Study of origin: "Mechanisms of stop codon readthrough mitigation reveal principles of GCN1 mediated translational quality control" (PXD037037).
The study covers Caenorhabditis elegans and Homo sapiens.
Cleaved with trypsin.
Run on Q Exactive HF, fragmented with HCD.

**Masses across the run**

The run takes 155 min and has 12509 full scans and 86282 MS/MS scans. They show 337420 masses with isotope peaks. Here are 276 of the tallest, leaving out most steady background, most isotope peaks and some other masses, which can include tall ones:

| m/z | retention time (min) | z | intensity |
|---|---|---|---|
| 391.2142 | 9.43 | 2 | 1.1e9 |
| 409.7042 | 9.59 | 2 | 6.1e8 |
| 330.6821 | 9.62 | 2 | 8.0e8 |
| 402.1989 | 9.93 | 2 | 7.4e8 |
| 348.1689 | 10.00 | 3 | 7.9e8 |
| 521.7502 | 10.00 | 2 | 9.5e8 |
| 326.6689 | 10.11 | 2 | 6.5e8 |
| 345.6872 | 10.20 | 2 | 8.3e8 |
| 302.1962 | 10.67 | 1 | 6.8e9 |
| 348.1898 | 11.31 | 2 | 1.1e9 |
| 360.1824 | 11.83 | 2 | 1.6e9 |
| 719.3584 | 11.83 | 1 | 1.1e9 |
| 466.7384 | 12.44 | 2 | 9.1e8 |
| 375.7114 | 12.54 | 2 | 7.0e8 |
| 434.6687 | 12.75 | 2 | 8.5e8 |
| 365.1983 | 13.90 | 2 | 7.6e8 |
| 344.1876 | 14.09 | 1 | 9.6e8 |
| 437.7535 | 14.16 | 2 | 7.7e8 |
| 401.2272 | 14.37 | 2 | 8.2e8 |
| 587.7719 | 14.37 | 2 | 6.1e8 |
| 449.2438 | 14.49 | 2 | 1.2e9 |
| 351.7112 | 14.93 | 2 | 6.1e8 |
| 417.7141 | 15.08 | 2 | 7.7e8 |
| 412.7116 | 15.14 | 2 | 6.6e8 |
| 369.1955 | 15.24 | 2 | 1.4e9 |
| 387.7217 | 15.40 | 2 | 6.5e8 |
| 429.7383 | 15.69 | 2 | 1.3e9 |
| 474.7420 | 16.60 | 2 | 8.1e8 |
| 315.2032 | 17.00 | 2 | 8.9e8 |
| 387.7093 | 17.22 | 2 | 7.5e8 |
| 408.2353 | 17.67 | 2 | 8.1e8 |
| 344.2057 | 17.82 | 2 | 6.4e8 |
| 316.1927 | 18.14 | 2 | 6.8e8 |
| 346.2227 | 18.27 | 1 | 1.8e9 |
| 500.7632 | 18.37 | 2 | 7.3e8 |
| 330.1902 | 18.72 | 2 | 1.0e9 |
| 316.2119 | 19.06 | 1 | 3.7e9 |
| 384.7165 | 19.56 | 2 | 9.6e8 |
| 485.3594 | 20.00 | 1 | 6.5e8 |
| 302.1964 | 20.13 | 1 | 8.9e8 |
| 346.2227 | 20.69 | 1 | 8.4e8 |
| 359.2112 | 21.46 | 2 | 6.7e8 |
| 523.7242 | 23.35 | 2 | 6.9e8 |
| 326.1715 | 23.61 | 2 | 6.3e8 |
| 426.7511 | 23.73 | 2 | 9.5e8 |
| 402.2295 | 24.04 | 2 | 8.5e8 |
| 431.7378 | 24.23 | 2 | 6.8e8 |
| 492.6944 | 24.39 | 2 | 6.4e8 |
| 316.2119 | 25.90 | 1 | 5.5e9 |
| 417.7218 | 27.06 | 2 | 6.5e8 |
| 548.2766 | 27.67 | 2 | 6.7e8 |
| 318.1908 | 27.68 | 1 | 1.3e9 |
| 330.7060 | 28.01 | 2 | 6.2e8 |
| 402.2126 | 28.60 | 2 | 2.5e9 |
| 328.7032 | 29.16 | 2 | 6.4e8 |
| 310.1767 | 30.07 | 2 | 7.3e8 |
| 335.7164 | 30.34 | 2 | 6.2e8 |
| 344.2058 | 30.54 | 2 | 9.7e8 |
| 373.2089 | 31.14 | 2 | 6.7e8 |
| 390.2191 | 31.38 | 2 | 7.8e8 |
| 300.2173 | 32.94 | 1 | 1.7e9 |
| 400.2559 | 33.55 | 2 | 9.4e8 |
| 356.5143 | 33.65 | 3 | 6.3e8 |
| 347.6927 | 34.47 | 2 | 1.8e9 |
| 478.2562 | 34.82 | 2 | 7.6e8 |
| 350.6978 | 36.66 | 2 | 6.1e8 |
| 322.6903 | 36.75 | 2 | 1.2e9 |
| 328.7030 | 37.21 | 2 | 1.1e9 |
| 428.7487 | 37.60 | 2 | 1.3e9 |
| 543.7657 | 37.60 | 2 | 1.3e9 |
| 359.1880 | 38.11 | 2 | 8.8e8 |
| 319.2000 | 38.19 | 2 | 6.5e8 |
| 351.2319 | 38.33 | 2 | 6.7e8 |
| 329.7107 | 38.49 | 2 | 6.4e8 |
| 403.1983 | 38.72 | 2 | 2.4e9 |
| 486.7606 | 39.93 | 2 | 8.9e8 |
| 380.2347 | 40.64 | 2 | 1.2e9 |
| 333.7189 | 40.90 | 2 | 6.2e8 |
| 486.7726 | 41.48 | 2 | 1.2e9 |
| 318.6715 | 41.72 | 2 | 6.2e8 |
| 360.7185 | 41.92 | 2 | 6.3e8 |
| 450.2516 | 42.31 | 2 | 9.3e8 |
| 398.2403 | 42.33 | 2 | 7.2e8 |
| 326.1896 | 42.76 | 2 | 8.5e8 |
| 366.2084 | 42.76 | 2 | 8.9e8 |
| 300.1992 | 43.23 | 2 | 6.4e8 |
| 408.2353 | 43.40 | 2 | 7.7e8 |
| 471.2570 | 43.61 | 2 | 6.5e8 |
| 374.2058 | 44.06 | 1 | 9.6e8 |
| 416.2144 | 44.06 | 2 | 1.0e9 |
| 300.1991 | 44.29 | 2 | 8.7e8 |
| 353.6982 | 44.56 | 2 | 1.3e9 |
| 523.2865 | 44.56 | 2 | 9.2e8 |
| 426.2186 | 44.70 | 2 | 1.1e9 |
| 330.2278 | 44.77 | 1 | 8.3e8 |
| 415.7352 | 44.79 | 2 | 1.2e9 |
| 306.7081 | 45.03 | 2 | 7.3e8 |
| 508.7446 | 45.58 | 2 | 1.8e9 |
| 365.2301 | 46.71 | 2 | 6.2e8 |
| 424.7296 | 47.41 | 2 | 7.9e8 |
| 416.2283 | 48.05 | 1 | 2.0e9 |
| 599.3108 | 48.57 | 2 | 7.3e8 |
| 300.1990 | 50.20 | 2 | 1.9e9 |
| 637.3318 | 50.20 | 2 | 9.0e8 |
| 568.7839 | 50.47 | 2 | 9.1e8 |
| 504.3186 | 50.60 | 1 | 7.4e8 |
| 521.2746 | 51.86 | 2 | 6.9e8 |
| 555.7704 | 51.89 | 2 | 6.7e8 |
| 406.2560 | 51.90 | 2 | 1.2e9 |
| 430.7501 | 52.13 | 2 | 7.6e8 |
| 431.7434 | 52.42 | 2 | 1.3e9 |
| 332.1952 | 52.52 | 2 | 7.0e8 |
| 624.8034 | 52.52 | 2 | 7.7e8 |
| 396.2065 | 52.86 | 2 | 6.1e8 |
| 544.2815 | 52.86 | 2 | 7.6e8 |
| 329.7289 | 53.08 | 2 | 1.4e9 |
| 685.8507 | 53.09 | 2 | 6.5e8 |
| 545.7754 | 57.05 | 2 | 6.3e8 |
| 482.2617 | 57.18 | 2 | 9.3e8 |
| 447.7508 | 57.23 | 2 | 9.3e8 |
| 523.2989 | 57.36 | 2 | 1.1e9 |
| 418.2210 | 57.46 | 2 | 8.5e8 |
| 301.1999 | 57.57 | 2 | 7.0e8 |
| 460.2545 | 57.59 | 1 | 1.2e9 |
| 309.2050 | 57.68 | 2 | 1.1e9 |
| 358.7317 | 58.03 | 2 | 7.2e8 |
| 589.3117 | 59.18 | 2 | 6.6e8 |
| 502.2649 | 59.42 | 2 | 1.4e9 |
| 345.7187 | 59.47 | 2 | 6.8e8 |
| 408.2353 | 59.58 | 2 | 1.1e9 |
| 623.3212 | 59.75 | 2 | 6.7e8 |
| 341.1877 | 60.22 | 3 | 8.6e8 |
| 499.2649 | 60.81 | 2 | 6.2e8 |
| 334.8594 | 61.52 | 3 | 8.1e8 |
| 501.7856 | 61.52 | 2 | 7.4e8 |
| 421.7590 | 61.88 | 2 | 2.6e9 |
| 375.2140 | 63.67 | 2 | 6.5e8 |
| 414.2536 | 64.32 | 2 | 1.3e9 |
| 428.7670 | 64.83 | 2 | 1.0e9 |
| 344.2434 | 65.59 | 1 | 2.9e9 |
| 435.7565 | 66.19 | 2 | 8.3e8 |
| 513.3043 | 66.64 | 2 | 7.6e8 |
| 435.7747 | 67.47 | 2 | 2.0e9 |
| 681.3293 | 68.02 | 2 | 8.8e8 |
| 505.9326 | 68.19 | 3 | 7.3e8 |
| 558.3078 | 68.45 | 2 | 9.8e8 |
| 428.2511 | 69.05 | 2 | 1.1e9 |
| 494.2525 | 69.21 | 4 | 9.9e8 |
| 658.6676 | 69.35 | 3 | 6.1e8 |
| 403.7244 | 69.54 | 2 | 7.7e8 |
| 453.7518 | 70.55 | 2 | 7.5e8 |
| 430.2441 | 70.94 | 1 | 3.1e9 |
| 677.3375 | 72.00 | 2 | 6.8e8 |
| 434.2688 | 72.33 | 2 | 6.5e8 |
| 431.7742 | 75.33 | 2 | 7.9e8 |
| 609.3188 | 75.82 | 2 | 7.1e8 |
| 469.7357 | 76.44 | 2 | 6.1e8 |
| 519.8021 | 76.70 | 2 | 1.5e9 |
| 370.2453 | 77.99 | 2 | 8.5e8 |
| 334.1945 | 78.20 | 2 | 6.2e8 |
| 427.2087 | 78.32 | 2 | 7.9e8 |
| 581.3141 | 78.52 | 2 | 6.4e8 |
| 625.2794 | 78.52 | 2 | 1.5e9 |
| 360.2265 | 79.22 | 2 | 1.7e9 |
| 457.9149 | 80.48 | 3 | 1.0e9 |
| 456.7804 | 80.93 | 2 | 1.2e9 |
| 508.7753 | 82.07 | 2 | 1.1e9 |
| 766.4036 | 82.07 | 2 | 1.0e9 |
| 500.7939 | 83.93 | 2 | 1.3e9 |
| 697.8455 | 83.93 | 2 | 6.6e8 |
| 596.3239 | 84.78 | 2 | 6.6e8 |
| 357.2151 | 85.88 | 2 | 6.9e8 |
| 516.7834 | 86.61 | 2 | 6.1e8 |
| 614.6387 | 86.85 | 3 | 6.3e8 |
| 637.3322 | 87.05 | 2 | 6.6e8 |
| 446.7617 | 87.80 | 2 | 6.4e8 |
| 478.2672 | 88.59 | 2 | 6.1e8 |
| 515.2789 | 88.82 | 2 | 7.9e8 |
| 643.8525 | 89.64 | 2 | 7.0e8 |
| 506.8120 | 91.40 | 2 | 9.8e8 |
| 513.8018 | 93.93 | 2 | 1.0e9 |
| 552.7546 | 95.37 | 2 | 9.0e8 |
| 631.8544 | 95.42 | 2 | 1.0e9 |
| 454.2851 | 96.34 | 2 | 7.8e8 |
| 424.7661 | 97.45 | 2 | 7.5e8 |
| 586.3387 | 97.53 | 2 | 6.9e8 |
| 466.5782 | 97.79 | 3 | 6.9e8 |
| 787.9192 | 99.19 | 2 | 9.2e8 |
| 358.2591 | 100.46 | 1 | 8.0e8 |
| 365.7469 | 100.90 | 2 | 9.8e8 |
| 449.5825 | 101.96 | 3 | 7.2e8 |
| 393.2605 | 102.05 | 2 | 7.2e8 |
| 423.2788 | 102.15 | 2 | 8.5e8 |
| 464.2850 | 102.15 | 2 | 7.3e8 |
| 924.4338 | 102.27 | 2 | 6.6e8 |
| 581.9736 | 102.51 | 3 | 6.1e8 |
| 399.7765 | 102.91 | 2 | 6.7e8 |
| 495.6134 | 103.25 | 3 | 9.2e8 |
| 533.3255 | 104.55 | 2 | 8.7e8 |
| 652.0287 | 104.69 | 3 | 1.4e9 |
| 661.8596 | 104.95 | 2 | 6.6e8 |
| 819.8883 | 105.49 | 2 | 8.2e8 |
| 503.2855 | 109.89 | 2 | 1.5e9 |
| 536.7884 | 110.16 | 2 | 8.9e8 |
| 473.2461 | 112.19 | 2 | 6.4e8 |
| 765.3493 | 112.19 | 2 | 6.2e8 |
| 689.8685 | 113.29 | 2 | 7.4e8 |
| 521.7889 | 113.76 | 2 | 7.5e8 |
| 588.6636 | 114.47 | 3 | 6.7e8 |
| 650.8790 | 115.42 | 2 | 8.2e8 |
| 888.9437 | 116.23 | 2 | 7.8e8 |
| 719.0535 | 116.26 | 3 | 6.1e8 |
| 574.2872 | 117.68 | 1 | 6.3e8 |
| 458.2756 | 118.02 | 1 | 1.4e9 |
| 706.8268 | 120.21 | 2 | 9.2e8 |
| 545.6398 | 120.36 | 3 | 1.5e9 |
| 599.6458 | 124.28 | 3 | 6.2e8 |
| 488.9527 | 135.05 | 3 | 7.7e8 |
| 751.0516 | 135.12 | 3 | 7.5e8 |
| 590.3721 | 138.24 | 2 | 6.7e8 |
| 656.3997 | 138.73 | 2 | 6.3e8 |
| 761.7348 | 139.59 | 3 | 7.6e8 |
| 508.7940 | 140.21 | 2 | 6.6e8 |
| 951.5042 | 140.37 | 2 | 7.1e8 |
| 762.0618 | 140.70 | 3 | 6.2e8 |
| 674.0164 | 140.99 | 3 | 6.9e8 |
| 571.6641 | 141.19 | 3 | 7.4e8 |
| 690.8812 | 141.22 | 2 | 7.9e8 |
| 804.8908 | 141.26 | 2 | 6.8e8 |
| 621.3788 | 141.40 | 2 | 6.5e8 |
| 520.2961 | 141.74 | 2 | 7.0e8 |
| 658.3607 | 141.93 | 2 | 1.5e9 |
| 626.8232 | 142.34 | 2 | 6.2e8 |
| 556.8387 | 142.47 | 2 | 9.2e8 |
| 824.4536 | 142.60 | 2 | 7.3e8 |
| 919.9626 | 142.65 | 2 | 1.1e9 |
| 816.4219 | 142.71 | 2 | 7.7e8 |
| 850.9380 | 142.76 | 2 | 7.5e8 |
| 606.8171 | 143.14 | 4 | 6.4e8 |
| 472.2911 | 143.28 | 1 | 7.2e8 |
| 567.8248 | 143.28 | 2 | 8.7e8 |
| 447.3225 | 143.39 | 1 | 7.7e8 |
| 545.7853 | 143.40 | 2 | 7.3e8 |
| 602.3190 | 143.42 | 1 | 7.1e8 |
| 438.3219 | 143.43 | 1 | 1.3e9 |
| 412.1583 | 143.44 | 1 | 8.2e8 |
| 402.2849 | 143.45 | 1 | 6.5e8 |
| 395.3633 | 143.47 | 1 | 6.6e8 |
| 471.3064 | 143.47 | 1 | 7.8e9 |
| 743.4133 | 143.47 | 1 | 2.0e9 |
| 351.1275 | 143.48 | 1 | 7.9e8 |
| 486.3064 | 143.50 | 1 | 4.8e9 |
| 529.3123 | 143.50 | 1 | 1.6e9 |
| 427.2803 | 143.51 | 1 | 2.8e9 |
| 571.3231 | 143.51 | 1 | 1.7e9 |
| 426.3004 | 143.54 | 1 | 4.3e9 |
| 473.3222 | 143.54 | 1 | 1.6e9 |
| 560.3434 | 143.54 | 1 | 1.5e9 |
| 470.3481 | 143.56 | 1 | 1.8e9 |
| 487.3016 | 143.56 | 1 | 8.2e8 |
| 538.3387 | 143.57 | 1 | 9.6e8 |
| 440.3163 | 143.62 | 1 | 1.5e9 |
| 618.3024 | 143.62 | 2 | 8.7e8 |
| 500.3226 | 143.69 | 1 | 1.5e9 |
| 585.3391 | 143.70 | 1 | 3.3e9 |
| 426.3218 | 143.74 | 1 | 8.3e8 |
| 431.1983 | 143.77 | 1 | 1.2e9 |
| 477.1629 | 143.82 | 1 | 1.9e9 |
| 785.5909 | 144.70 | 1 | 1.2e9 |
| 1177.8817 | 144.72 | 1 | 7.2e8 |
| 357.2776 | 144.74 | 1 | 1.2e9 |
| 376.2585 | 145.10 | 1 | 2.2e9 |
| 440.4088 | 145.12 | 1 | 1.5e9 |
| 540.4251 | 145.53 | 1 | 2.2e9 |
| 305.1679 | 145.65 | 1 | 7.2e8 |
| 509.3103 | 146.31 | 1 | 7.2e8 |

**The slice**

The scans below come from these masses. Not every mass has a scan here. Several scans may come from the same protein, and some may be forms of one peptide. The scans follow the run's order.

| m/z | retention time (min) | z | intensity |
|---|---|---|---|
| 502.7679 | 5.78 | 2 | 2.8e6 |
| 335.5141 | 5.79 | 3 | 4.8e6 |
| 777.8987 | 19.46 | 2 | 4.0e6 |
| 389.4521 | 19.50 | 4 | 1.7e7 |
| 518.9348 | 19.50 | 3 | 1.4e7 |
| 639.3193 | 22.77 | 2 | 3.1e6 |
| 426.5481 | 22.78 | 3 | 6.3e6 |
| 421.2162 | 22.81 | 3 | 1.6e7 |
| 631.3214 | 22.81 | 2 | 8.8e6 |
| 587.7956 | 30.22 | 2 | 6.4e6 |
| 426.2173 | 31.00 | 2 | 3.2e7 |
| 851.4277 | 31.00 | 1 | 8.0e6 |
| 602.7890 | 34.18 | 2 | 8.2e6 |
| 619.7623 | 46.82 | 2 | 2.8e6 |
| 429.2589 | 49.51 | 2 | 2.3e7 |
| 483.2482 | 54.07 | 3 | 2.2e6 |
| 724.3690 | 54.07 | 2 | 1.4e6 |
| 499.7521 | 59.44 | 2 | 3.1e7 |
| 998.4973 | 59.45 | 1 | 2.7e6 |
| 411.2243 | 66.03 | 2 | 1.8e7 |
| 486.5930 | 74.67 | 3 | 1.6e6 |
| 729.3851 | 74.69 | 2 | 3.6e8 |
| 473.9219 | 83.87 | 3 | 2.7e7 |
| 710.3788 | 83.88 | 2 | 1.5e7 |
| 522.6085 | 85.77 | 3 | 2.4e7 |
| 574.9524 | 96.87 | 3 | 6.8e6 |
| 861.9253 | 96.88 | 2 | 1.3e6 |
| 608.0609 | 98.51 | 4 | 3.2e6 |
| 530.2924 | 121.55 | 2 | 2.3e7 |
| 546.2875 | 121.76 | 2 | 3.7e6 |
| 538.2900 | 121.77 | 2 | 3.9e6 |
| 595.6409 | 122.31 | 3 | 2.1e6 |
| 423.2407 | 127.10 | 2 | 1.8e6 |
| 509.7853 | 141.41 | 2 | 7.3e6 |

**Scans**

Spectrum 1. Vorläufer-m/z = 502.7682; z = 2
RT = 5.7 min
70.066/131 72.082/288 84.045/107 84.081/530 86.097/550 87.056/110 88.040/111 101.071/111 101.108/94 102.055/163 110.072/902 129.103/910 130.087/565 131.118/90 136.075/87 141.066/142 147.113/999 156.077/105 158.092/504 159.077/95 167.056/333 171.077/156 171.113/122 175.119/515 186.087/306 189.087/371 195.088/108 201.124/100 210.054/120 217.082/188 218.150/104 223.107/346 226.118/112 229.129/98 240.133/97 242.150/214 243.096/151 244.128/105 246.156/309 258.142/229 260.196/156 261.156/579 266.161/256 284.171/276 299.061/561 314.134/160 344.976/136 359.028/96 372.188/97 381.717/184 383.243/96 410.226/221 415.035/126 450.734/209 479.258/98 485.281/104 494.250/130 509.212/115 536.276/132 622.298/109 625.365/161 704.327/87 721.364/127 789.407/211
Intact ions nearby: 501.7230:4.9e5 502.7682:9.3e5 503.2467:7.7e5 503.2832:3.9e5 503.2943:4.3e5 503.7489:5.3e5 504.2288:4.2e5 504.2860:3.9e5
Best match: NAGHEIVHK
Estimated probability: 99%
Protein: Glycine cleavage system P protein (gldc-1, Q21962)
Explained peaks: 147.113 y1, 284.171 y2, 383.243 y3, 625.365 y5, 381.717 y6^2+, 410.226 y7^2+, 186.087 b2, 509.212 b5, 622.298 b6, 721.364 b7, 129.103 y1-18, 130.087 y1-17, 266.161 y2-18, 704.327 b7-17, 87.056 a1, 158.092 a2, 494.250 precursor-17^2+, 72.082 imm(V), 84.045 imm(E-18), 84.081 imm(K-17), 86.097 imm(L/I), 101.108 imm(K), 102.055 imm(E), 110.072 imm(H)

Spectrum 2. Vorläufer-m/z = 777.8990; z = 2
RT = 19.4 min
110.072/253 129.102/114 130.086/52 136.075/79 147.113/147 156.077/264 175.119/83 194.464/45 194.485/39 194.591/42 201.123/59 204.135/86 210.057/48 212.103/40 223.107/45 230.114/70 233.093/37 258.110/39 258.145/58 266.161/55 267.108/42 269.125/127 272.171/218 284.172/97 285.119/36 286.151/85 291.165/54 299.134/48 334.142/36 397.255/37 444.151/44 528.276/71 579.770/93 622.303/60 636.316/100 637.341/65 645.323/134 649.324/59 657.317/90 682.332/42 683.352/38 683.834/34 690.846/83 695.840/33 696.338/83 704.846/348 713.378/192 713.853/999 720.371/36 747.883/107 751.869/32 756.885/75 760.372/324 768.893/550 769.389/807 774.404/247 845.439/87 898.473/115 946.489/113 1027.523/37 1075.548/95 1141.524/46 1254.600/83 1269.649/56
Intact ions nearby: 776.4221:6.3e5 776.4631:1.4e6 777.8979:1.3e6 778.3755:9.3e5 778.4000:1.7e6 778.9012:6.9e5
Best match: ERIEESREELHK
Estimated probability: 99%
Protein: ADP-ribosylation factor (arf-5, G5EFK4)
Explained peaks: 147.113 y1, 284.172 y2, 397.255 y3, 898.473 y7, 1027.523 y8, 1269.649 y10, 713.378 y11^2+, 286.151 b2, 528.276 b4, 657.317 b5, 579.770 b9^2+, 636.316 b10^2+, 704.846 b11^2+, 129.102 y1-18, 130.086 y1-17, 266.161 y2-18, 637.341 y5-18, 269.125 b2-17, 1141.524 b9-17, 1254.600 b10-17, 695.840 b11-18^2+, 696.338 b11-17^2+, 768.893 precursor-18^2+, 769.389 precursor-17^2+, 110.072 imm(H)

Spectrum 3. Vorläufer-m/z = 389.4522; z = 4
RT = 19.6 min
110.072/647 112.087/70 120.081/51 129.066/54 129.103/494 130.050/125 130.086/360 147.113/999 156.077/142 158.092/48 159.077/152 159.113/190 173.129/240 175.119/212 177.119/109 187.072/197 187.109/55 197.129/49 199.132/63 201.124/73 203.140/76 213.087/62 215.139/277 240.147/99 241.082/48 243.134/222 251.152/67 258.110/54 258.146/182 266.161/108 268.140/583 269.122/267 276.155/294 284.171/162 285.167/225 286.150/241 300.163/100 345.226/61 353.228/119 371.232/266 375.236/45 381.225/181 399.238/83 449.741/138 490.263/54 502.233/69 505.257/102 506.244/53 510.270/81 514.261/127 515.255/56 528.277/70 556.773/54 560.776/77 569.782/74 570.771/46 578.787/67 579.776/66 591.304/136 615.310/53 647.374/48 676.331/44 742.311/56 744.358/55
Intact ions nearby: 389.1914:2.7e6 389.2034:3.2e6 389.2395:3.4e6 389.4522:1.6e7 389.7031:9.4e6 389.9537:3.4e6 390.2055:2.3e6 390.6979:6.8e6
The same neutral mass as scan 2, at another charge and at about the same time. Recurring here: that scan's b2, b4, b9^2+, y1 and y2.
Best match: ERIEESREELHK
Estimated probability: 99%
Protein: ADP-ribosylation factor (arf-5, G5EFK4)
Explained peaks: 147.113 y1, 284.171 y2, 199.132 y3^2+, 449.741 y7^2+, 300.163 y7^3+, 514.261 y8^2+, 578.787 y9^2+, 286.150 b2, 399.238 b3, 528.277 b4, 744.358 b6, 515.255 b8^2+, 579.776 b9^2+, 129.103 y1-18, 130.086 y1-17, 266.161 y2-18, 505.257 y8-18^2+, 569.782 y9-18^2+, 268.140 b2-18, 269.122 b2-17, 381.225 b3-18, 510.270 b4-18, 506.244 b8-18^2+, 570.771 b9-18^2+, 215.139 internal IE-28, 243.134 internal IE, 251.152 internal LH, 110.072 imm(H), 112.087 imm(R-17)

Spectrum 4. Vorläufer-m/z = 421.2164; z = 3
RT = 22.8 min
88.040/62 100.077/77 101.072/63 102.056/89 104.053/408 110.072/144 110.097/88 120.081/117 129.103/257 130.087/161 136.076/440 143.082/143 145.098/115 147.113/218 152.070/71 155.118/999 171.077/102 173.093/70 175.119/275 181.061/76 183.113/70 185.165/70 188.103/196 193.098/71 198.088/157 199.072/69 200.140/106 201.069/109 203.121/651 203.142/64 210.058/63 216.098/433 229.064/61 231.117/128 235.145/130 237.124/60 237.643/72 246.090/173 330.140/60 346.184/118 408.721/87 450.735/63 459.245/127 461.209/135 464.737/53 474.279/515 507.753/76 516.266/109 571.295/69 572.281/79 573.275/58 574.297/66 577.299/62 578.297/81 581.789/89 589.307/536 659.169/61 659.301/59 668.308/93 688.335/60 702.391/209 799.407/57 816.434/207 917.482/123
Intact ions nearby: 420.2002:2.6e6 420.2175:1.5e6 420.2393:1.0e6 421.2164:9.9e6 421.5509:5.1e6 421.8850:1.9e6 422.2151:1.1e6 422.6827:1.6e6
Best match: VMNTNIDGNRK
Estimated probability: 99%
Protein: Small ribosomal subunit protein uS13 (rps-18, O18240)
Explained peaks: 147.113 y1, 474.279 y4, 237.643 y4^2+, 589.307 y5, 702.391 y6, 816.434 y7, 408.721 y7^2+, 917.482 y8, 459.245 y8^2+, 516.266 y9^2+, 581.789 y10^2+, 231.117 b2, 129.103 y1-18, 130.087 y1-17, 571.295 y5-18, 572.281 y5-17, 799.407 y7-17, 450.735 y8-17^2+, 507.753 y9-17^2+, 573.275 y10-17^2+, 203.121 a2, 188.103 internal NT-28, 198.088 internal NT-18, 216.098 internal NT, 246.090 internal MN, 330.140 internal NTN, 88.040 imm(D), 104.053 imm(M)

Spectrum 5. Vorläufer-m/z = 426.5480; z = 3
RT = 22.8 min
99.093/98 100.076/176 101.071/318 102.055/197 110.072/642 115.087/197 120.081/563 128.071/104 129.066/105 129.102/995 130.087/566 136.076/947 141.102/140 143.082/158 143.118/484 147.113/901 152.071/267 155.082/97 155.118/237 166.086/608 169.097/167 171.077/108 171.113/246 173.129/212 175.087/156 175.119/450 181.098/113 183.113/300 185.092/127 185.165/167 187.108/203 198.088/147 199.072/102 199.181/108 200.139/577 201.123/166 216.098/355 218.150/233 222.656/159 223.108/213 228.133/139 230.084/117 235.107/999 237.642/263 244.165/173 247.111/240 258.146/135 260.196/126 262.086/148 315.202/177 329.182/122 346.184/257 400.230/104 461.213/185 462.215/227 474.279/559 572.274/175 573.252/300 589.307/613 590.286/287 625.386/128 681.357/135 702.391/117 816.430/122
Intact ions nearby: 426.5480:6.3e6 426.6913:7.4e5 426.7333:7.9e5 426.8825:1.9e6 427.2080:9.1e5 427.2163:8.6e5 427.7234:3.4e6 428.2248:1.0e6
Compared with scan 4, this peptide measures about 15.99 Da heavier. Shared peaks include that scan's y1, y4, y4^2+, y5, y6 and y7. Shifted by that mass: scan 4's b2 to 247.111.
Best match: VM(ox)NTNIDGNRK
Estimated probability: 99%
Protein: Small ribosomal subunit protein uS13 (rps-18, O18240)
Explained peaks: 147.113 y1, 474.279 y4, 237.642 y4^2+, 589.307 y5, 702.391 y6, 816.430 y7, 247.111 b2, 129.102 y1-18, 130.087 y1-17, 400.230 y3-17, 572.274 y5-17, 183.113 b2-64, 329.182 internal TNI

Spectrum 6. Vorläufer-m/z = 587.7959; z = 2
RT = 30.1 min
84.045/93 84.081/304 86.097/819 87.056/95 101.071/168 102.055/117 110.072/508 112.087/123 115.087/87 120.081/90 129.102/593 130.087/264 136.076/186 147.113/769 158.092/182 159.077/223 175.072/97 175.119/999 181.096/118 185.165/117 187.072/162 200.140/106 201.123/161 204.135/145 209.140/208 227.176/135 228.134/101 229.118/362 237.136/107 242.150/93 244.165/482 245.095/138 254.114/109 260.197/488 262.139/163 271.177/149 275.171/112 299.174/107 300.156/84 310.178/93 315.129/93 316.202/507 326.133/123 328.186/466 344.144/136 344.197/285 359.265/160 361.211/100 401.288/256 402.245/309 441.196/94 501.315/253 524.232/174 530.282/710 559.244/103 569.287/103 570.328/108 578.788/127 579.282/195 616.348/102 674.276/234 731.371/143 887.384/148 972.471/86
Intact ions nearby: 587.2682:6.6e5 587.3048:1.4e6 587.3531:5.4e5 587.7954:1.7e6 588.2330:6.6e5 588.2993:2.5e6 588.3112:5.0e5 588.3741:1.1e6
Best match: DATRDDVNLR
Estimated probability: 99%
Protein: Eukaryotic translation initiation factor 4E-3 (ife-3, O61955)
Explained peaks: 175.119 y1, 402.245 y3, 501.315 y4, 616.348 y5, 731.371 y6, 530.282 y9^2+, 187.072 b2, 559.244 b5, 674.276 b6, 887.384 b8, 158.092 y1-17, 271.177 y2-17, 159.077 a2, 578.788 precursor-18^2+, 579.282 precursor-17^2+, 86.097 imm(L/I), 87.056 imm(N), 112.087 imm(R-17)

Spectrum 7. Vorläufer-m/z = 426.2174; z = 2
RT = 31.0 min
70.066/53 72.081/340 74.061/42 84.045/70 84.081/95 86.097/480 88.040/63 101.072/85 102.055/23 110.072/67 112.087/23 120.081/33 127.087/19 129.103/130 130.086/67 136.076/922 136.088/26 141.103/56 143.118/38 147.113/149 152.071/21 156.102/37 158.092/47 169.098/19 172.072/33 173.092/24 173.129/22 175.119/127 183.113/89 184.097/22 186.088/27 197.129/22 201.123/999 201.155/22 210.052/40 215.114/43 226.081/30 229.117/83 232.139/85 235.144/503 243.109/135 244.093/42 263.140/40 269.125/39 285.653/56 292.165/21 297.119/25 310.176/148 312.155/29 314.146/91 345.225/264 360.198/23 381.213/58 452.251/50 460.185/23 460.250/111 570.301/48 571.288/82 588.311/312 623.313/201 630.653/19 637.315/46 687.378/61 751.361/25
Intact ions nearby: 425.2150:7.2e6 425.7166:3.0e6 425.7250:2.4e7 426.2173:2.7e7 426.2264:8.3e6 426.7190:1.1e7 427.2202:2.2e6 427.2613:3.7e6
Best match: DLGNAAYK
Estimated probability: 98%
Protein: Stress-induced-phosphoprotein 1 (sti-1, O16259)
Explained peaks: 147.113 y1, 310.176 y2, 381.213 y3, 452.251 y4, 623.313 y6, 312.155 y6^2+, 229.117 b2, 129.103 y1-18, 130.086 y1-17, 292.165 y2-18, 88.040 a1, 201.123 a2, 158.092 internal NA-28, 172.072 internal GN, 186.088 internal NA, 243.109 internal GNA, 314.146 internal GNAA, 84.081 imm(K-17), 86.097 imm(L/I), 136.076 imm(Y)

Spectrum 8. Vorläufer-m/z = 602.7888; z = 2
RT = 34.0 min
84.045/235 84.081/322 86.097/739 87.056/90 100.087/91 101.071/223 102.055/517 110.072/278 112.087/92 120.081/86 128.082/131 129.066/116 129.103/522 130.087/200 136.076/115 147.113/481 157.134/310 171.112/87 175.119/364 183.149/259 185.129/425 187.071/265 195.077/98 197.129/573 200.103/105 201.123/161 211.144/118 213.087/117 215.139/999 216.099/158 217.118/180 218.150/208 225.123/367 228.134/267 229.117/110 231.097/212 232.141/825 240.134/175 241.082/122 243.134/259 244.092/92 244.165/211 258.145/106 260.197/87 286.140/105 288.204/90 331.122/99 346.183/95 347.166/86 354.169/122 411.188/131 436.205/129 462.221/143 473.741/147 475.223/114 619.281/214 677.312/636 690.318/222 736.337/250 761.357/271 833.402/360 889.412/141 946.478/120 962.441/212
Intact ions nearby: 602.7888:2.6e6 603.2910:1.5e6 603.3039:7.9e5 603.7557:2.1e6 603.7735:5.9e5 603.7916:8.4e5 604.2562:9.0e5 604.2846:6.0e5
Best match: ELEGVSQDEAK
Estimated probability: 99%
Protein: Acyl-CoA-binding protein homolog 3 (acbp-3, Q20507)
Explained peaks: 147.113 y1, 218.150 y2, 462.221 y4, 677.312 y6, 833.402 y8, 962.441 y9, 243.134 b2, 129.103 y1-18, 130.087 y1-17, 201.123 y2-17, 225.123 b2-18, 354.169 b3-18, 411.188 b4-18, 102.055 a1, 215.139 a2, 286.140 internal EGV, 84.045 imm(E-18), 84.081 imm(K-17), 86.097 imm(L/I), 101.071 imm(Q)

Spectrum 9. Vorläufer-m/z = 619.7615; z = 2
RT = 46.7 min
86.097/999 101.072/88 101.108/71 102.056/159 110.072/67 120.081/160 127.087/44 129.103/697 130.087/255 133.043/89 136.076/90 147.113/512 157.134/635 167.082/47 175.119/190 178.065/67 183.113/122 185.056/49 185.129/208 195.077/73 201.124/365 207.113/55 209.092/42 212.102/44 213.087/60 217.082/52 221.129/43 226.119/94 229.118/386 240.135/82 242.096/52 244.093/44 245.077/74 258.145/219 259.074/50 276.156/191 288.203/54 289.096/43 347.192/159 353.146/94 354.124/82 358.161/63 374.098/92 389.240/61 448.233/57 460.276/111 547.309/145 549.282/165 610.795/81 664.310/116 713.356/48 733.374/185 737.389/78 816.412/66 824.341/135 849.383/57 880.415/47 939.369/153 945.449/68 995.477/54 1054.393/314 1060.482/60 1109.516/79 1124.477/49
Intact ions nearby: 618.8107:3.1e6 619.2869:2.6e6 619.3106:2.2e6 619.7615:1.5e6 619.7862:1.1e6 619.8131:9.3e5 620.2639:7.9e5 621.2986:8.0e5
Best match: ALDDC(cam)DTC(cam)IR
Estimated probability: 99%
Protein: Stress-induced-phosphoprotein 1 (sti-1, O16259)
Explained peaks: 175.119 y1, 288.203 y2, 448.233 y3, 549.282 y4, 664.310 y5, 824.341 y6, 939.369 y7, 1054.393 y8, 185.129 b2, 157.134 a2, 86.097 imm(L/I), 133.043 imm(C(cam))
Looks chimeric with: LDEM(ox)DASLAEK, charge 2, m/z 619.29; its peaks: 147.113 y1, 229.118 b2, 276.156 y2, 347.192 y3, 358.161 b3, 460.276 y4, 547.309 y5, 733.374 y7, 880.415 y8, 1124.477 y10

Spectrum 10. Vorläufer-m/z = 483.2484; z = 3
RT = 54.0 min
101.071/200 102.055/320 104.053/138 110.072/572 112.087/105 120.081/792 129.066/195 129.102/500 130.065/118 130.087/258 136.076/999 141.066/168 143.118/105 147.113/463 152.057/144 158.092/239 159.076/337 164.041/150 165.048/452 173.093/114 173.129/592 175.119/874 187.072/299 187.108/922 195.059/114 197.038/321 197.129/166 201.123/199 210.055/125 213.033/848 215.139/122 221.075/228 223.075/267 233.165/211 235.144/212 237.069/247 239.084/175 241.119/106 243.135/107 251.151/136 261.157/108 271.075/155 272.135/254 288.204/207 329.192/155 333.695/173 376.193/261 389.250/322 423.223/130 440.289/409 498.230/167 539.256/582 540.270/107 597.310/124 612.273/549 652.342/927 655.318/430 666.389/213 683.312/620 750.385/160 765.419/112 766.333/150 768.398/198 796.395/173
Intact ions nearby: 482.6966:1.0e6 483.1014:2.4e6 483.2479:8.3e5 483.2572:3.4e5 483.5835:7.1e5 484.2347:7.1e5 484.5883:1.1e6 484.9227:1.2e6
Best match: RDPENAILYSNR
Estimated probability: 99%
Protein: Stress-induced-phosphoprotein 1 (sti-1, O16259)
Explained peaks: 175.119 y1, 376.193 y3, 539.256 y4, 652.342 y5, 765.419 y6, 272.135 b2, 498.230 b4, 612.273 b5, 683.312 b6, 796.395 b7, 158.092 y1-17, 655.318 a6, 768.398 a7, 102.055 imm(E), 112.087 imm(R-17), 136.076 imm(Y)

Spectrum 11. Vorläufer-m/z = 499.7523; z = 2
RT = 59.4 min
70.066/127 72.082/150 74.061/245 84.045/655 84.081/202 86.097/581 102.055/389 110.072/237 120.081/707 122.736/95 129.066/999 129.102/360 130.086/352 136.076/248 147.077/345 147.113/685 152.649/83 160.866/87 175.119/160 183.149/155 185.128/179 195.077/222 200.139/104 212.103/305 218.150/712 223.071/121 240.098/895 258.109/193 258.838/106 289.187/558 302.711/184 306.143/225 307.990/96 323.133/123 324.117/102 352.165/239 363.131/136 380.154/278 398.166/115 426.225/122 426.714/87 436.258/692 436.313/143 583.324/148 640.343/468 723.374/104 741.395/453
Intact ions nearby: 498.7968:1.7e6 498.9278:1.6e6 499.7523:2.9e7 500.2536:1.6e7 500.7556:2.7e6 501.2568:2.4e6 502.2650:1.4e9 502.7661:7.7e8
Best match: EQTGFFAAK
Estimated probability: 99%
Protein: Profilin-2 (pfn-2, Q20025)
Explained peaks: 147.113 y1, 218.150 y2, 289.187 y3, 436.258 y4, 583.324 y5, 640.343 y6, 741.395 y7, 258.109 b2, 129.102 y1-18, 130.086 y1-17, 200.139 y2-18, 426.225 y8-18^2+, 426.714 y8-17^2+, 240.098 b2-18, 398.166 b4-18, 102.055 a1, 306.143 internal TGF, 352.165 internal GFF, 74.061 imm(T), 84.045 imm(E-18), 84.081 imm(K-17), 120.081 imm(F)

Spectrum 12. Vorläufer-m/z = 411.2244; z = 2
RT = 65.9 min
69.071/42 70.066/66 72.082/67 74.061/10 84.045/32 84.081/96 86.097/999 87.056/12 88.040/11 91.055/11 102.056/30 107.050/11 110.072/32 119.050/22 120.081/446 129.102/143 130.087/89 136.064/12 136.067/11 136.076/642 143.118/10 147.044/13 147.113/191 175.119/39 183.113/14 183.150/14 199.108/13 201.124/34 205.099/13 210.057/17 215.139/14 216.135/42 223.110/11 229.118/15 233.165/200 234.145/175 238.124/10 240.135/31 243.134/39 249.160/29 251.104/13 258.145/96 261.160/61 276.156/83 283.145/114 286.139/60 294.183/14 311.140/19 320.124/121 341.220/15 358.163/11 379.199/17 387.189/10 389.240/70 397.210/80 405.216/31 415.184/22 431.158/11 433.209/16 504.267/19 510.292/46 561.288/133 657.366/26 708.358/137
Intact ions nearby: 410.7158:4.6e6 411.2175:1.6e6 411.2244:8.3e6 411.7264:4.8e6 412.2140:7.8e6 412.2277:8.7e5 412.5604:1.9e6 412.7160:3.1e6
Best match: IFGDLEK
Estimated probability: 99%
Protein: Glycine cleavage system P protein (gldc-1, Q21962)
Explained peaks: 147.113 y1, 276.156 y2, 389.240 y3, 504.267 y4, 561.288 y5, 708.358 y6, 261.160 b2, 433.209 b4, 129.102 y1-18, 130.087 y1-17, 258.145 y2-18, 233.165 a2, 405.216 a4, 201.124 internal DL-28, 205.099 internal FG, 215.139 internal LE-28, 229.118 internal DL, 243.134 internal LE, 286.139 internal GDL, 320.124 internal FGD, 358.163 internal DLE, 415.184 internal GDLE, 84.045 imm(E-18), 84.081 imm(K-17), 86.097 imm(L/I), 88.040 imm(D), 102.056 imm(E), 120.081 imm(F)

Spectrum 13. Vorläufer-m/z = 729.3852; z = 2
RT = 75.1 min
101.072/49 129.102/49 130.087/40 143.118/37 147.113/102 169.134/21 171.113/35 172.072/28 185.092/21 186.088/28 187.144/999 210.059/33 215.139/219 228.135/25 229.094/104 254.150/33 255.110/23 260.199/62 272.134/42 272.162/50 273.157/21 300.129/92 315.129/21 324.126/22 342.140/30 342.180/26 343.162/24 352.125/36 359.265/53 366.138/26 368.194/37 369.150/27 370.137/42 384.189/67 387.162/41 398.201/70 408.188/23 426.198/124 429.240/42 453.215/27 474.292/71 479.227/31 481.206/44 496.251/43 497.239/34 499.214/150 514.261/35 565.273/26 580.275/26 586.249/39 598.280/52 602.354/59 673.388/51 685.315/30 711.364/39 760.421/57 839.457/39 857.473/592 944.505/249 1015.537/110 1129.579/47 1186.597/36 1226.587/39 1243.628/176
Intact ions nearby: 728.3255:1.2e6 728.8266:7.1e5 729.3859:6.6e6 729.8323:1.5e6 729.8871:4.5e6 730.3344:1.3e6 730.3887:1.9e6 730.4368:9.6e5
Best match: TLGGNASPSAQDVLK
Estimated probability: 99%
Protein: Large ribosomal subunit protein P2 (rplp-2.1, O01504)
Explained peaks: 147.113 y1, 260.199 y2, 359.265 y3, 474.292 y4, 602.354 y5, 673.388 y6, 760.421 y7, 857.473 y8, 429.240 y8^2+, 944.505 y9, 1015.537 y10, 1129.579 y11, 1186.597 y12, 1243.628 y13, 215.139 b2, 272.162 b3, 514.261 b6, 129.102 y1-18, 130.087 y1-17, 839.457 y8-18, 254.150 b3-18, 426.198 b5-17, 496.251 b6-18, 497.239 b6-17, 187.144 a2, 143.118 internal LG-28, 171.113 internal LG, 172.072 internal GN, 185.092 internal SP, 186.088 internal NA, 228.135 internal LGG, 229.094 internal GGN, 300.129 internal GGNA, 315.129 internal AQD, 343.162 internal QDV, 384.189 internal PSAQ, 499.214 internal PSAQD, 598.280 internal PSAQDV, 101.072 imm(Q)

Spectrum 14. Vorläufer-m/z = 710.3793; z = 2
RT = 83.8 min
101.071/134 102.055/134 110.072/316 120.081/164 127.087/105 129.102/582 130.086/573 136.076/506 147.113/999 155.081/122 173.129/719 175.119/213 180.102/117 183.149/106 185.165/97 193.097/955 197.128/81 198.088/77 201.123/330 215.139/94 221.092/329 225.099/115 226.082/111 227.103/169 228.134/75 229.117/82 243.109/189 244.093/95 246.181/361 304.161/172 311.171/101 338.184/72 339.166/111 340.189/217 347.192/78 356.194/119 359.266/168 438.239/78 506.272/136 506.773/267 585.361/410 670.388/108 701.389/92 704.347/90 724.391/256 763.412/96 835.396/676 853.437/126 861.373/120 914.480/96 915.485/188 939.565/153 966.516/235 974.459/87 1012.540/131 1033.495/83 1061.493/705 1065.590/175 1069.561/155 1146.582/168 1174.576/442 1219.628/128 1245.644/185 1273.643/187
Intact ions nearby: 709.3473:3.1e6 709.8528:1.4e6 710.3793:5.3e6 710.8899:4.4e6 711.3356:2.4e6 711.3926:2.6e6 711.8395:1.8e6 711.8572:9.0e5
Best match: SLSEFRDPELVK
Estimated probability: 85%
Protein: Stress-induced-phosphoprotein 1 (sti-1, O16259)
Explained peaks: 147.113 y1, 246.181 y2, 359.266 y3, 585.361 y5, 1219.628 y10, 201.123 b2, 835.396 b7, 1061.493 b9, 1174.576 b10, 1273.643 b11, 129.102 y1-18, 130.086 y1-17, 173.129 a2, 1033.495 a9, 1146.582 a10, 1245.644 a11, 227.103 internal PE, 340.189 internal PEL, 102.055 imm(E), 120.081 imm(F)
Looks chimeric with: QNIVIEPAHPFR, charge 2, m/z 710.89; its peaks: 175.119 y1, 243.109 b2, 356.194 b3, 724.391 y6, 853.437 y7, 966.516 y8, 1065.590 y9

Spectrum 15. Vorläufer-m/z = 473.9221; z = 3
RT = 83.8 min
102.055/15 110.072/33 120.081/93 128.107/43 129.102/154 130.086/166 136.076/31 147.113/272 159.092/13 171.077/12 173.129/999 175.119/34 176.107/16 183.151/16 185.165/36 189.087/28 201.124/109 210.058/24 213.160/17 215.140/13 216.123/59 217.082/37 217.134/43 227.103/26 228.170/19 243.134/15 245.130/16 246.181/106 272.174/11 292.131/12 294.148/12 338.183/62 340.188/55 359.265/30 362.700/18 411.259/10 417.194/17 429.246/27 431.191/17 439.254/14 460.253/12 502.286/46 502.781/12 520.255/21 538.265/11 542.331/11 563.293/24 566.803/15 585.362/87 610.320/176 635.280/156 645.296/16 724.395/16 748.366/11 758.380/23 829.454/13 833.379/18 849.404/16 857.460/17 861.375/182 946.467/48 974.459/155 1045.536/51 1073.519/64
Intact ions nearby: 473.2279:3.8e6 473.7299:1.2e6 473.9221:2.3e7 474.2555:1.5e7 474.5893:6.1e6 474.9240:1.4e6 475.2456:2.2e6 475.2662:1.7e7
Same neutral mass as scan 14, at another charge and at about the same time. Recurring here: scan 14's b2, y1, y2, y3 and y5.
Best match: SLSEFRDPELVK
Estimated probability: 99%
Protein: Stress-induced-phosphoprotein 1 (sti-1, O16259)
Explained peaks: 147.113 y1, 246.181 y2, 359.265 y3, 585.362 y5, 502.286 y8^2+, 566.803 y9^2+, 610.320 y10^2+, 201.124 b2, 417.194 b4, 129.102 y1-18, 130.086 y1-17, 228.170 y2-18, 173.129 a2, 185.165 internal LV-28, 189.087 internal SE-28, 213.160 internal LV, 215.140 internal EL-28, 217.082 internal SE, 227.103 internal PE, 243.134 internal EL, 340.188 internal PEL, 439.254 internal PELV, 520.255 internal SEFR, 102.055 imm(E), 120.081 imm(F)

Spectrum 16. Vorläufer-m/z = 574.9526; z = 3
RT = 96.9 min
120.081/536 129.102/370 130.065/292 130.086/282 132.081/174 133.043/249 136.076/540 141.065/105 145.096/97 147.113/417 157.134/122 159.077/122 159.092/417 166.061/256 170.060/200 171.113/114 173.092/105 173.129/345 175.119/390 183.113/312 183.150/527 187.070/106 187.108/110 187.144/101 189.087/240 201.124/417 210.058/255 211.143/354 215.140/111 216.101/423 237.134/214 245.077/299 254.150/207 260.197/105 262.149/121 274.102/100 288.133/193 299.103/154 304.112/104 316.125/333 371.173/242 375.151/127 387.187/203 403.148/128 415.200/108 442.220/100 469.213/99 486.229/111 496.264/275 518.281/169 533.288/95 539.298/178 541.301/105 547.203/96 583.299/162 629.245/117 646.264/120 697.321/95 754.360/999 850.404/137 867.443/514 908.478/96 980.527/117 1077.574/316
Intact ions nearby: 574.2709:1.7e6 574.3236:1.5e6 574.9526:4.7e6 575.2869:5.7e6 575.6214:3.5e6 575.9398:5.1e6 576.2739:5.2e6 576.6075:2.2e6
Best match: WEVAC(cam)PLIGNSPHSR
Estimated probability: 99%
Protein: Glycine cleavage system P protein (gldc-1, Q21962)
Explained peaks: 175.119 y1, 262.149 y2, 496.264 y4, 583.299 y5, 754.360 y7, 867.443 y8, 980.527 y9, 1077.574 y10, 539.298 y10^2+, 316.125 b2, 415.200 b3, 486.229 b4, 646.264 b5, 850.404 y8-17, 288.133 a2, 371.173 internal C(cam)PL, 133.043 imm(C(cam)), 159.092 imm(W)

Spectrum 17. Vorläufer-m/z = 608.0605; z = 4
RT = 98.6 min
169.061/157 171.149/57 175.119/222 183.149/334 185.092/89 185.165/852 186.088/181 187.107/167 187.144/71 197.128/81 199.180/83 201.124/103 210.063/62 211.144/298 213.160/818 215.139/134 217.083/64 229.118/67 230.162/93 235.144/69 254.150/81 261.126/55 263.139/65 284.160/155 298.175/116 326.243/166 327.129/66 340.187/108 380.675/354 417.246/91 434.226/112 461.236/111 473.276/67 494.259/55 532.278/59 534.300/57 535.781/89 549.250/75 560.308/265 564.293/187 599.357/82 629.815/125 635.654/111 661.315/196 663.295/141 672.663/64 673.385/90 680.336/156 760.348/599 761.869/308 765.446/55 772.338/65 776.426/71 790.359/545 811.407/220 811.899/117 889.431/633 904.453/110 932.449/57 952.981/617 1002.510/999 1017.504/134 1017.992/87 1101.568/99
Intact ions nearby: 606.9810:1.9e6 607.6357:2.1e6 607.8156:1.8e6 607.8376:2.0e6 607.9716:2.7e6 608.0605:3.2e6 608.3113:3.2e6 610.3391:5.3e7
Best match: GQPLEPK(cm)VYTMGPPREELSSR
Estimated probability: 75%
Explained peaks: 175.119 y1, 564.293 y10^2+, 629.815 y11^2+, 761.869 y13^2+, 811.407 y14^2+, 904.453 y15^2+, 952.981 y16^2+, 635.654 y16^3+, 1017.504 y17^2+, 186.088 b2, 535.781 b9^2+, 680.336 b12^2+, 169.061 b2-17, 340.187 internal PLE

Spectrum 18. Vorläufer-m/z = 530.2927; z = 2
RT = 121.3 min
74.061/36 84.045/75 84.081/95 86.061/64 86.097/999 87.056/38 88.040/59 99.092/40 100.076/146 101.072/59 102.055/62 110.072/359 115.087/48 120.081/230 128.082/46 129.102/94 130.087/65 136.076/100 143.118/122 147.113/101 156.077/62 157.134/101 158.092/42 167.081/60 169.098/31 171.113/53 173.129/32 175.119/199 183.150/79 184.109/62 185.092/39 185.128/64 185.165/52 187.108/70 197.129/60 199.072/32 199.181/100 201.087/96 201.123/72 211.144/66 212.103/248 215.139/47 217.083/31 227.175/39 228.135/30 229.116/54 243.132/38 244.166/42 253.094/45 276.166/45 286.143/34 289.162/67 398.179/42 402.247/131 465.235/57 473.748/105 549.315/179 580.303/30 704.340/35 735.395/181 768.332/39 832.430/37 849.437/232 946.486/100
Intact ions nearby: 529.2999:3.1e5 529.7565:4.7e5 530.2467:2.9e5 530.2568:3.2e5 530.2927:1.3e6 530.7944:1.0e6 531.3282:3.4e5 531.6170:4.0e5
Best match: IPNWFLNR
Estimated probability: 99%
Protein: Small ribosomal subunit protein uS13 (rps-18, O18240)
Explained peaks: 175.119 y1, 289.162 y2, 402.247 y3, 549.315 y4, 735.395 y5, 849.437 y6, 946.486 y7, 473.748 y7^2+, 211.144 b2, 158.092 y1-17, 465.235 y7-17^2+, 183.150 a2, 184.109 internal PN-28, 212.103 internal PN, 228.135 internal LN, 86.097 imm(L/I), 87.056 imm(N), 120.081 imm(F)

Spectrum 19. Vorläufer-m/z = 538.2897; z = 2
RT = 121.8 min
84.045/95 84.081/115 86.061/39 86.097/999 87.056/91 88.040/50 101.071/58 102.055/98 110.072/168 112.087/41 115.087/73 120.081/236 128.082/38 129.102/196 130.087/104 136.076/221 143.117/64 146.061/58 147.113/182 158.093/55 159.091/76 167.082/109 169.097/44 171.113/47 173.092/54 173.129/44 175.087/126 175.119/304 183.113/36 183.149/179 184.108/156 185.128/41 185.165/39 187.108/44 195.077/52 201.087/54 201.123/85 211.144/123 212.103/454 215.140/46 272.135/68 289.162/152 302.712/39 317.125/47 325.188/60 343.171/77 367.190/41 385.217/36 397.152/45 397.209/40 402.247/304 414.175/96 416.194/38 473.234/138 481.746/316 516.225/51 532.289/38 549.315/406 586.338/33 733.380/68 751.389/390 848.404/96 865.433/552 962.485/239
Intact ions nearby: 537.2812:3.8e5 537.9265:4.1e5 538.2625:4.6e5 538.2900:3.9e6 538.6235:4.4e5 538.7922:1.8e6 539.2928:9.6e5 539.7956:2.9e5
Against scan 18, this peptide measures about 15.99 Da heavier. Recurring here: scan 18's b2, y1, y2, y3 and y4. Shifted by that mass, divided by the ion's charge: scan 18's y5 to 751.389, y6 to 865.433, y7 to 962.485, y7^2+ to 481.746.
Best match: IPNW(ox)FLNR
Estimated probability: 90%
Protein: Small ribosomal subunit protein uS13 (rps-18, O18240)
Explained peaks: 175.119 y1, 289.162 y2, 402.247 y3, 549.315 y4, 751.389 y5, 865.433 y6, 962.485 y7, 481.746 y7^2+, 211.144 b2, 325.188 b3, 158.093 y1-17, 272.135 y2-17, 385.217 y3-17, 532.289 y4-17, 848.404 y6-17, 473.234 y7-17^2+, 183.149 a2, 184.108 internal PN-28, 212.103 internal PN, 317.125 internal NW(ox), 414.175 internal PNW(ox), 86.097 imm(L/I), 87.056 imm(N), 112.087 imm(R-17), 120.081 imm(F), 159.091 imm(W)

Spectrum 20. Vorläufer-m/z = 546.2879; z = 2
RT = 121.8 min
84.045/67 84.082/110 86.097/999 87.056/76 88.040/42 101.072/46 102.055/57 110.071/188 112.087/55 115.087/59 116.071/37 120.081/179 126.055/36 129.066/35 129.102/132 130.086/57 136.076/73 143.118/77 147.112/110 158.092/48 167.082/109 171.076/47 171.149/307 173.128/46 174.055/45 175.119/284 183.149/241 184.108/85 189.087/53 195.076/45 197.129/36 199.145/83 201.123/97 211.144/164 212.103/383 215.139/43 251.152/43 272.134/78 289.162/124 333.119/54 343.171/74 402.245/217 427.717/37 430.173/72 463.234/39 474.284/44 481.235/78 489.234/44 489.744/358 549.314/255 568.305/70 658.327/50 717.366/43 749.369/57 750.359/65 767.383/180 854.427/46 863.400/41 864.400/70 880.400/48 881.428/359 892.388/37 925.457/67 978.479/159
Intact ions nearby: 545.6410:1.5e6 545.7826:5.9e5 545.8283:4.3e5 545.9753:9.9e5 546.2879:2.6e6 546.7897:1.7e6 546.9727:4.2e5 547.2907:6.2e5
Relative to scan 18, this peptide measures about 31.99 Da heavier. Recurring here: that scan's b2, y1, y2, y3 and y4. Moved by the same mass, divided by the ion's charge: that scan's y5 to 767.383, y6 to 881.428, y7 to 978.479, y7^2+ to 489.744.
Best match: IPNW(diox)FLNR
Estimated probability: 90%
Protein: Small ribosomal subunit protein uS13 (rps-18, O18240)
Explained peaks: 175.119 y1, 289.162 y2, 402.245 y3, 549.314 y4, 767.383 y5, 881.428 y6, 978.479 y7, 489.744 y7^2+, 211.144 b2, 158.092 y1-17, 272.134 y2-17, 750.359 y5-17, 864.400 y6-17, 481.235 y7-17^2+, 183.149 a2, 184.108 internal PN-28, 212.103 internal PN, 333.119 internal NW(diox), 430.173 internal PNW(diox), 86.097 imm(L/I), 87.056 imm(N), 112.087 imm(R-17), 120.081 imm(F)

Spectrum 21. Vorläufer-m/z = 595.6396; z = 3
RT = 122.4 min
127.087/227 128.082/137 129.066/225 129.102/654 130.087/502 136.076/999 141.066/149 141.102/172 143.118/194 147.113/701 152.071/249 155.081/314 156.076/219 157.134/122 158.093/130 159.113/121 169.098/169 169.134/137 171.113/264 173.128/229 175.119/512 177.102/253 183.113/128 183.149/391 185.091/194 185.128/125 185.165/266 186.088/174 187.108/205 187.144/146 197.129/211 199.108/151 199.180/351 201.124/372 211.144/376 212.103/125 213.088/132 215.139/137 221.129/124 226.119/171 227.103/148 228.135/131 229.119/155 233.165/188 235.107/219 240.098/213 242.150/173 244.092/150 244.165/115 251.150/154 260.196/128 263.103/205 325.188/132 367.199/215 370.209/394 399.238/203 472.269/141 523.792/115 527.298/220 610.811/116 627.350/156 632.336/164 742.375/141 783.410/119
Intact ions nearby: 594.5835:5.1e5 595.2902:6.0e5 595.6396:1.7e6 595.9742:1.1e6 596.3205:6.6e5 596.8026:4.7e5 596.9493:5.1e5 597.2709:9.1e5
Best match: RLEQQQM(ox)LDFIGYK
Estimated probability: 99%
Protein: Glycine cleavage system P protein (gldc-1, Q21962)
Explained peaks: 147.113 y1, 367.199 y3, 627.350 y5, 742.375 y6, 399.238 b3, 527.298 b4, 783.410 b6, 129.102 y1-18, 130.087 y1-17, 127.087 b2-17^2+, 136.076 imm(Y)

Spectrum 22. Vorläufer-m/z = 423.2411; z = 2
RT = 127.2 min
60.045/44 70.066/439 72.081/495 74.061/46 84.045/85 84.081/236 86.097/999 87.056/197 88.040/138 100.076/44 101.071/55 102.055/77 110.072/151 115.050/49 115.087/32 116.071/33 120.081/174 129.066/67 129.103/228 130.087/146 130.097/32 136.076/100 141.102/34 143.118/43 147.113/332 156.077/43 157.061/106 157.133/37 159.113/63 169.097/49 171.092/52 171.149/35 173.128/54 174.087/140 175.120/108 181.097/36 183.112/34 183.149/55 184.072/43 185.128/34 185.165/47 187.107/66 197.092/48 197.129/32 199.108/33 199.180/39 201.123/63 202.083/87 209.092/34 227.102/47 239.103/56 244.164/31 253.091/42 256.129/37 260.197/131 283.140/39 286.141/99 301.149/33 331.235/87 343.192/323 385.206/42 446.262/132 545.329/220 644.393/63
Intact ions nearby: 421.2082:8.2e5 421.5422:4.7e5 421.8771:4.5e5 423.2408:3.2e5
Best match: NSVVDALK
Estimated probability: 99%
Protein: Large ribosomal subunit protein P2 (rplp-2.1, O01504)
Explained peaks: 147.113 y1, 260.197 y2, 331.235 y3, 446.262 y4, 545.329 y5, 644.393 y6, 202.083 b2, 301.149 b3, 129.103 y1-18, 130.087 y1-17, 184.072 b2-18, 283.140 b3-18, 87.056 a1, 174.087 a2, 157.133 internal AL-28, 159.113 internal SV-28, 169.097 internal SV-18, 185.128 internal AL, 187.107 internal SV, 286.141 internal VDA, 385.206 internal VVDA, 60.045 imm(S), 72.081 imm(V), 84.081 imm(K-17), 86.097 imm(L/I), 88.040 imm(D)

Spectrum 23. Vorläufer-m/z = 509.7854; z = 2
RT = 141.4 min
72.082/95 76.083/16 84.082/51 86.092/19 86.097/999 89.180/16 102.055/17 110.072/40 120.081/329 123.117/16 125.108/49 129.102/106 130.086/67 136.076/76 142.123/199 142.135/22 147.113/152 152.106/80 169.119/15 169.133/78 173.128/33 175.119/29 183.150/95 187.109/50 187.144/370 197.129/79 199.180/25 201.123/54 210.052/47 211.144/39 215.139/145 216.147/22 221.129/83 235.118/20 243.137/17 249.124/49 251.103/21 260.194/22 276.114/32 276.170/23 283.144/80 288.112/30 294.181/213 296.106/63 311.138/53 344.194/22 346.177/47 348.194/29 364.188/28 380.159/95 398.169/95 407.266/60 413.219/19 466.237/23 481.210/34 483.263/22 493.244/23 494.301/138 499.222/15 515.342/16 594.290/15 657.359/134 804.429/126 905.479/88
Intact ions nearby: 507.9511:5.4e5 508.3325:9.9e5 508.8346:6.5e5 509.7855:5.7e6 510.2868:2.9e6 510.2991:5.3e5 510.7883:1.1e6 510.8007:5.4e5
Best match: LTFYSLFK
Estimated probability: 99%
Protein: Acyl-CoA-binding protein homolog 3 (acbp-3, Q20507)
Explained peaks: 147.113 y1, 294.181 y2, 407.266 y3, 494.301 y4, 657.359 y5, 804.429 y6, 905.479 y7, 215.139 b2, 129.102 y1-18, 130.086 y1-17, 276.170 y2-18, 197.129 b2-18, 344.194 b3-18, 594.290 b5-18, 187.144 a2, 173.128 internal SL-28, 201.123 internal SL, 221.129 internal TF-28, 249.124 internal TF, 251.103 internal YS, 283.144 internal FY-28, 311.138 internal FY, 346.177 internal YSL-18, 348.194 internal SLF, 364.188 internal YSL, 380.159 internal FYS-18, 398.169 internal FYS, 499.222 internal TFYS, 84.082 imm(K-17), 86.097 imm(L/I), 120.081 imm(F), 136.076 imm(Y)

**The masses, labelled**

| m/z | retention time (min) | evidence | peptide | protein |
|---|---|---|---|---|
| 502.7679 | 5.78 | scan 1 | NAGHEIVHK | gldc-1 |
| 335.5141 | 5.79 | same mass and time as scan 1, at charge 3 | NAGHEIVHK | gldc-1 |
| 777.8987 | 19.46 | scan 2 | ERIEESREELHK | arf-5 |
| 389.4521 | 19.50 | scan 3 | ERIEESREELHK | arf-5 |
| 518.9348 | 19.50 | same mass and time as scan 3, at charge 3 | ERIEESREELHK | arf-5 |
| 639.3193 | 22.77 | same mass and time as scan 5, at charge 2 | VM(ox)NTNIDGNRK | rps-18 |
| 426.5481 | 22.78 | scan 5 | VM(ox)NTNIDGNRK | rps-18 |
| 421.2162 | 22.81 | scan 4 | VMNTNIDGNRK | rps-18 |
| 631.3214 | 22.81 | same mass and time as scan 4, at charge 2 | VMNTNIDGNRK | rps-18 |
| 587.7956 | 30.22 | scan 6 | DATRDDVNLR | ife-3 |
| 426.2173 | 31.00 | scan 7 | DLGNAAYK | sti-1 |
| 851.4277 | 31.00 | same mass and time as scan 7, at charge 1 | DLGNAAYK | sti-1 |
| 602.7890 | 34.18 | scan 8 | ELEGVSQDEAK | acbp-3 |
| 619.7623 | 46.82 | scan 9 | ALDDC(cam)DTC(cam)IR | sti-1 |
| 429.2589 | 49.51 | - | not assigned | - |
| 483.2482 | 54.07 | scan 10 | RDPENAILYSNR | sti-1 |
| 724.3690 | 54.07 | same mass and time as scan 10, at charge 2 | RDPENAILYSNR | sti-1 |
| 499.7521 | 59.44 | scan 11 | EQTGFFAAK | pfn-2 |
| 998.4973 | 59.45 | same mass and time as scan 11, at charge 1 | EQTGFFAAK | pfn-2 |
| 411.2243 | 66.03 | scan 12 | IFGDLEK | gldc-1 |
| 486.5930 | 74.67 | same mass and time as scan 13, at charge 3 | TLGGNASPSAQDVLK | rplp-2.1 |
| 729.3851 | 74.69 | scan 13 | TLGGNASPSAQDVLK | rplp-2.1 |
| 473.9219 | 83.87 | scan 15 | SLSEFRDPELVK | sti-1 |
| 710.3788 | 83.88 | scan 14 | SLSEFRDPELVK | sti-1 |
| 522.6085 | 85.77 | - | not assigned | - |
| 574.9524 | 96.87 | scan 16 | WEVAC(cam)PLIGNSPHSR | gldc-1 |
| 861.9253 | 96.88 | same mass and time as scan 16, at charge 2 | WEVAC(cam)PLIGNSPHSR | gldc-1 |
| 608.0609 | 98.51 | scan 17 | GQPLEPK(cm)VYTMGPPREELSSR (uncertain) | - |
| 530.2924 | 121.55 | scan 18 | IPNWFLNR | rps-18 |
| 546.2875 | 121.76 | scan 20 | IPNW(diox)FLNR | rps-18 |
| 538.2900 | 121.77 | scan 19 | IPNW(ox)FLNR | rps-18 |
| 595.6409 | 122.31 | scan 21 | RLEQQQM(ox)LDFIGYK | gldc-1 |
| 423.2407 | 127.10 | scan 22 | NSVVDALK | rplp-2.1 |
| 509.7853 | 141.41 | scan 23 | LTFYSLFK | acbp-3 |

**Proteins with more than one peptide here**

- Scans 1, 12, 16 and 21: 4 peptides of Glycine cleavage system P protein (gldc-1, Q21962). These scans cover residues 39-52, 396-404, 478-492 and 571-577 of its 979 residues.
- Scans 4, 5, 18, 19 and 20: 2 peptides of Small ribosomal subunit protein uS13 (rps-18, O18240). These scans cover residues 15-25 and 79-86 of its 154 residues.
- Scans 7, 9, 10, 14 and 15: 4 peptides of Stress-induced-phosphoprotein 1 (sti-1, O16259). These scans cover residues 10-17, 106-117, 169-180 and 193-202 of its 320 residues.
- Scans 8 and 23: 2 peptides of Acyl-CoA-binding protein homolog 3 (acbp-3, Q20507). These scans cover residues 31-38 and 66-76 of its 116 residues.
- Scans 13 and 22: 2 peptides of Large ribosomal subunit protein P2 (rplp-2.1, O01504). These scans cover residues 11-25 and 40-47 of its 107 residues.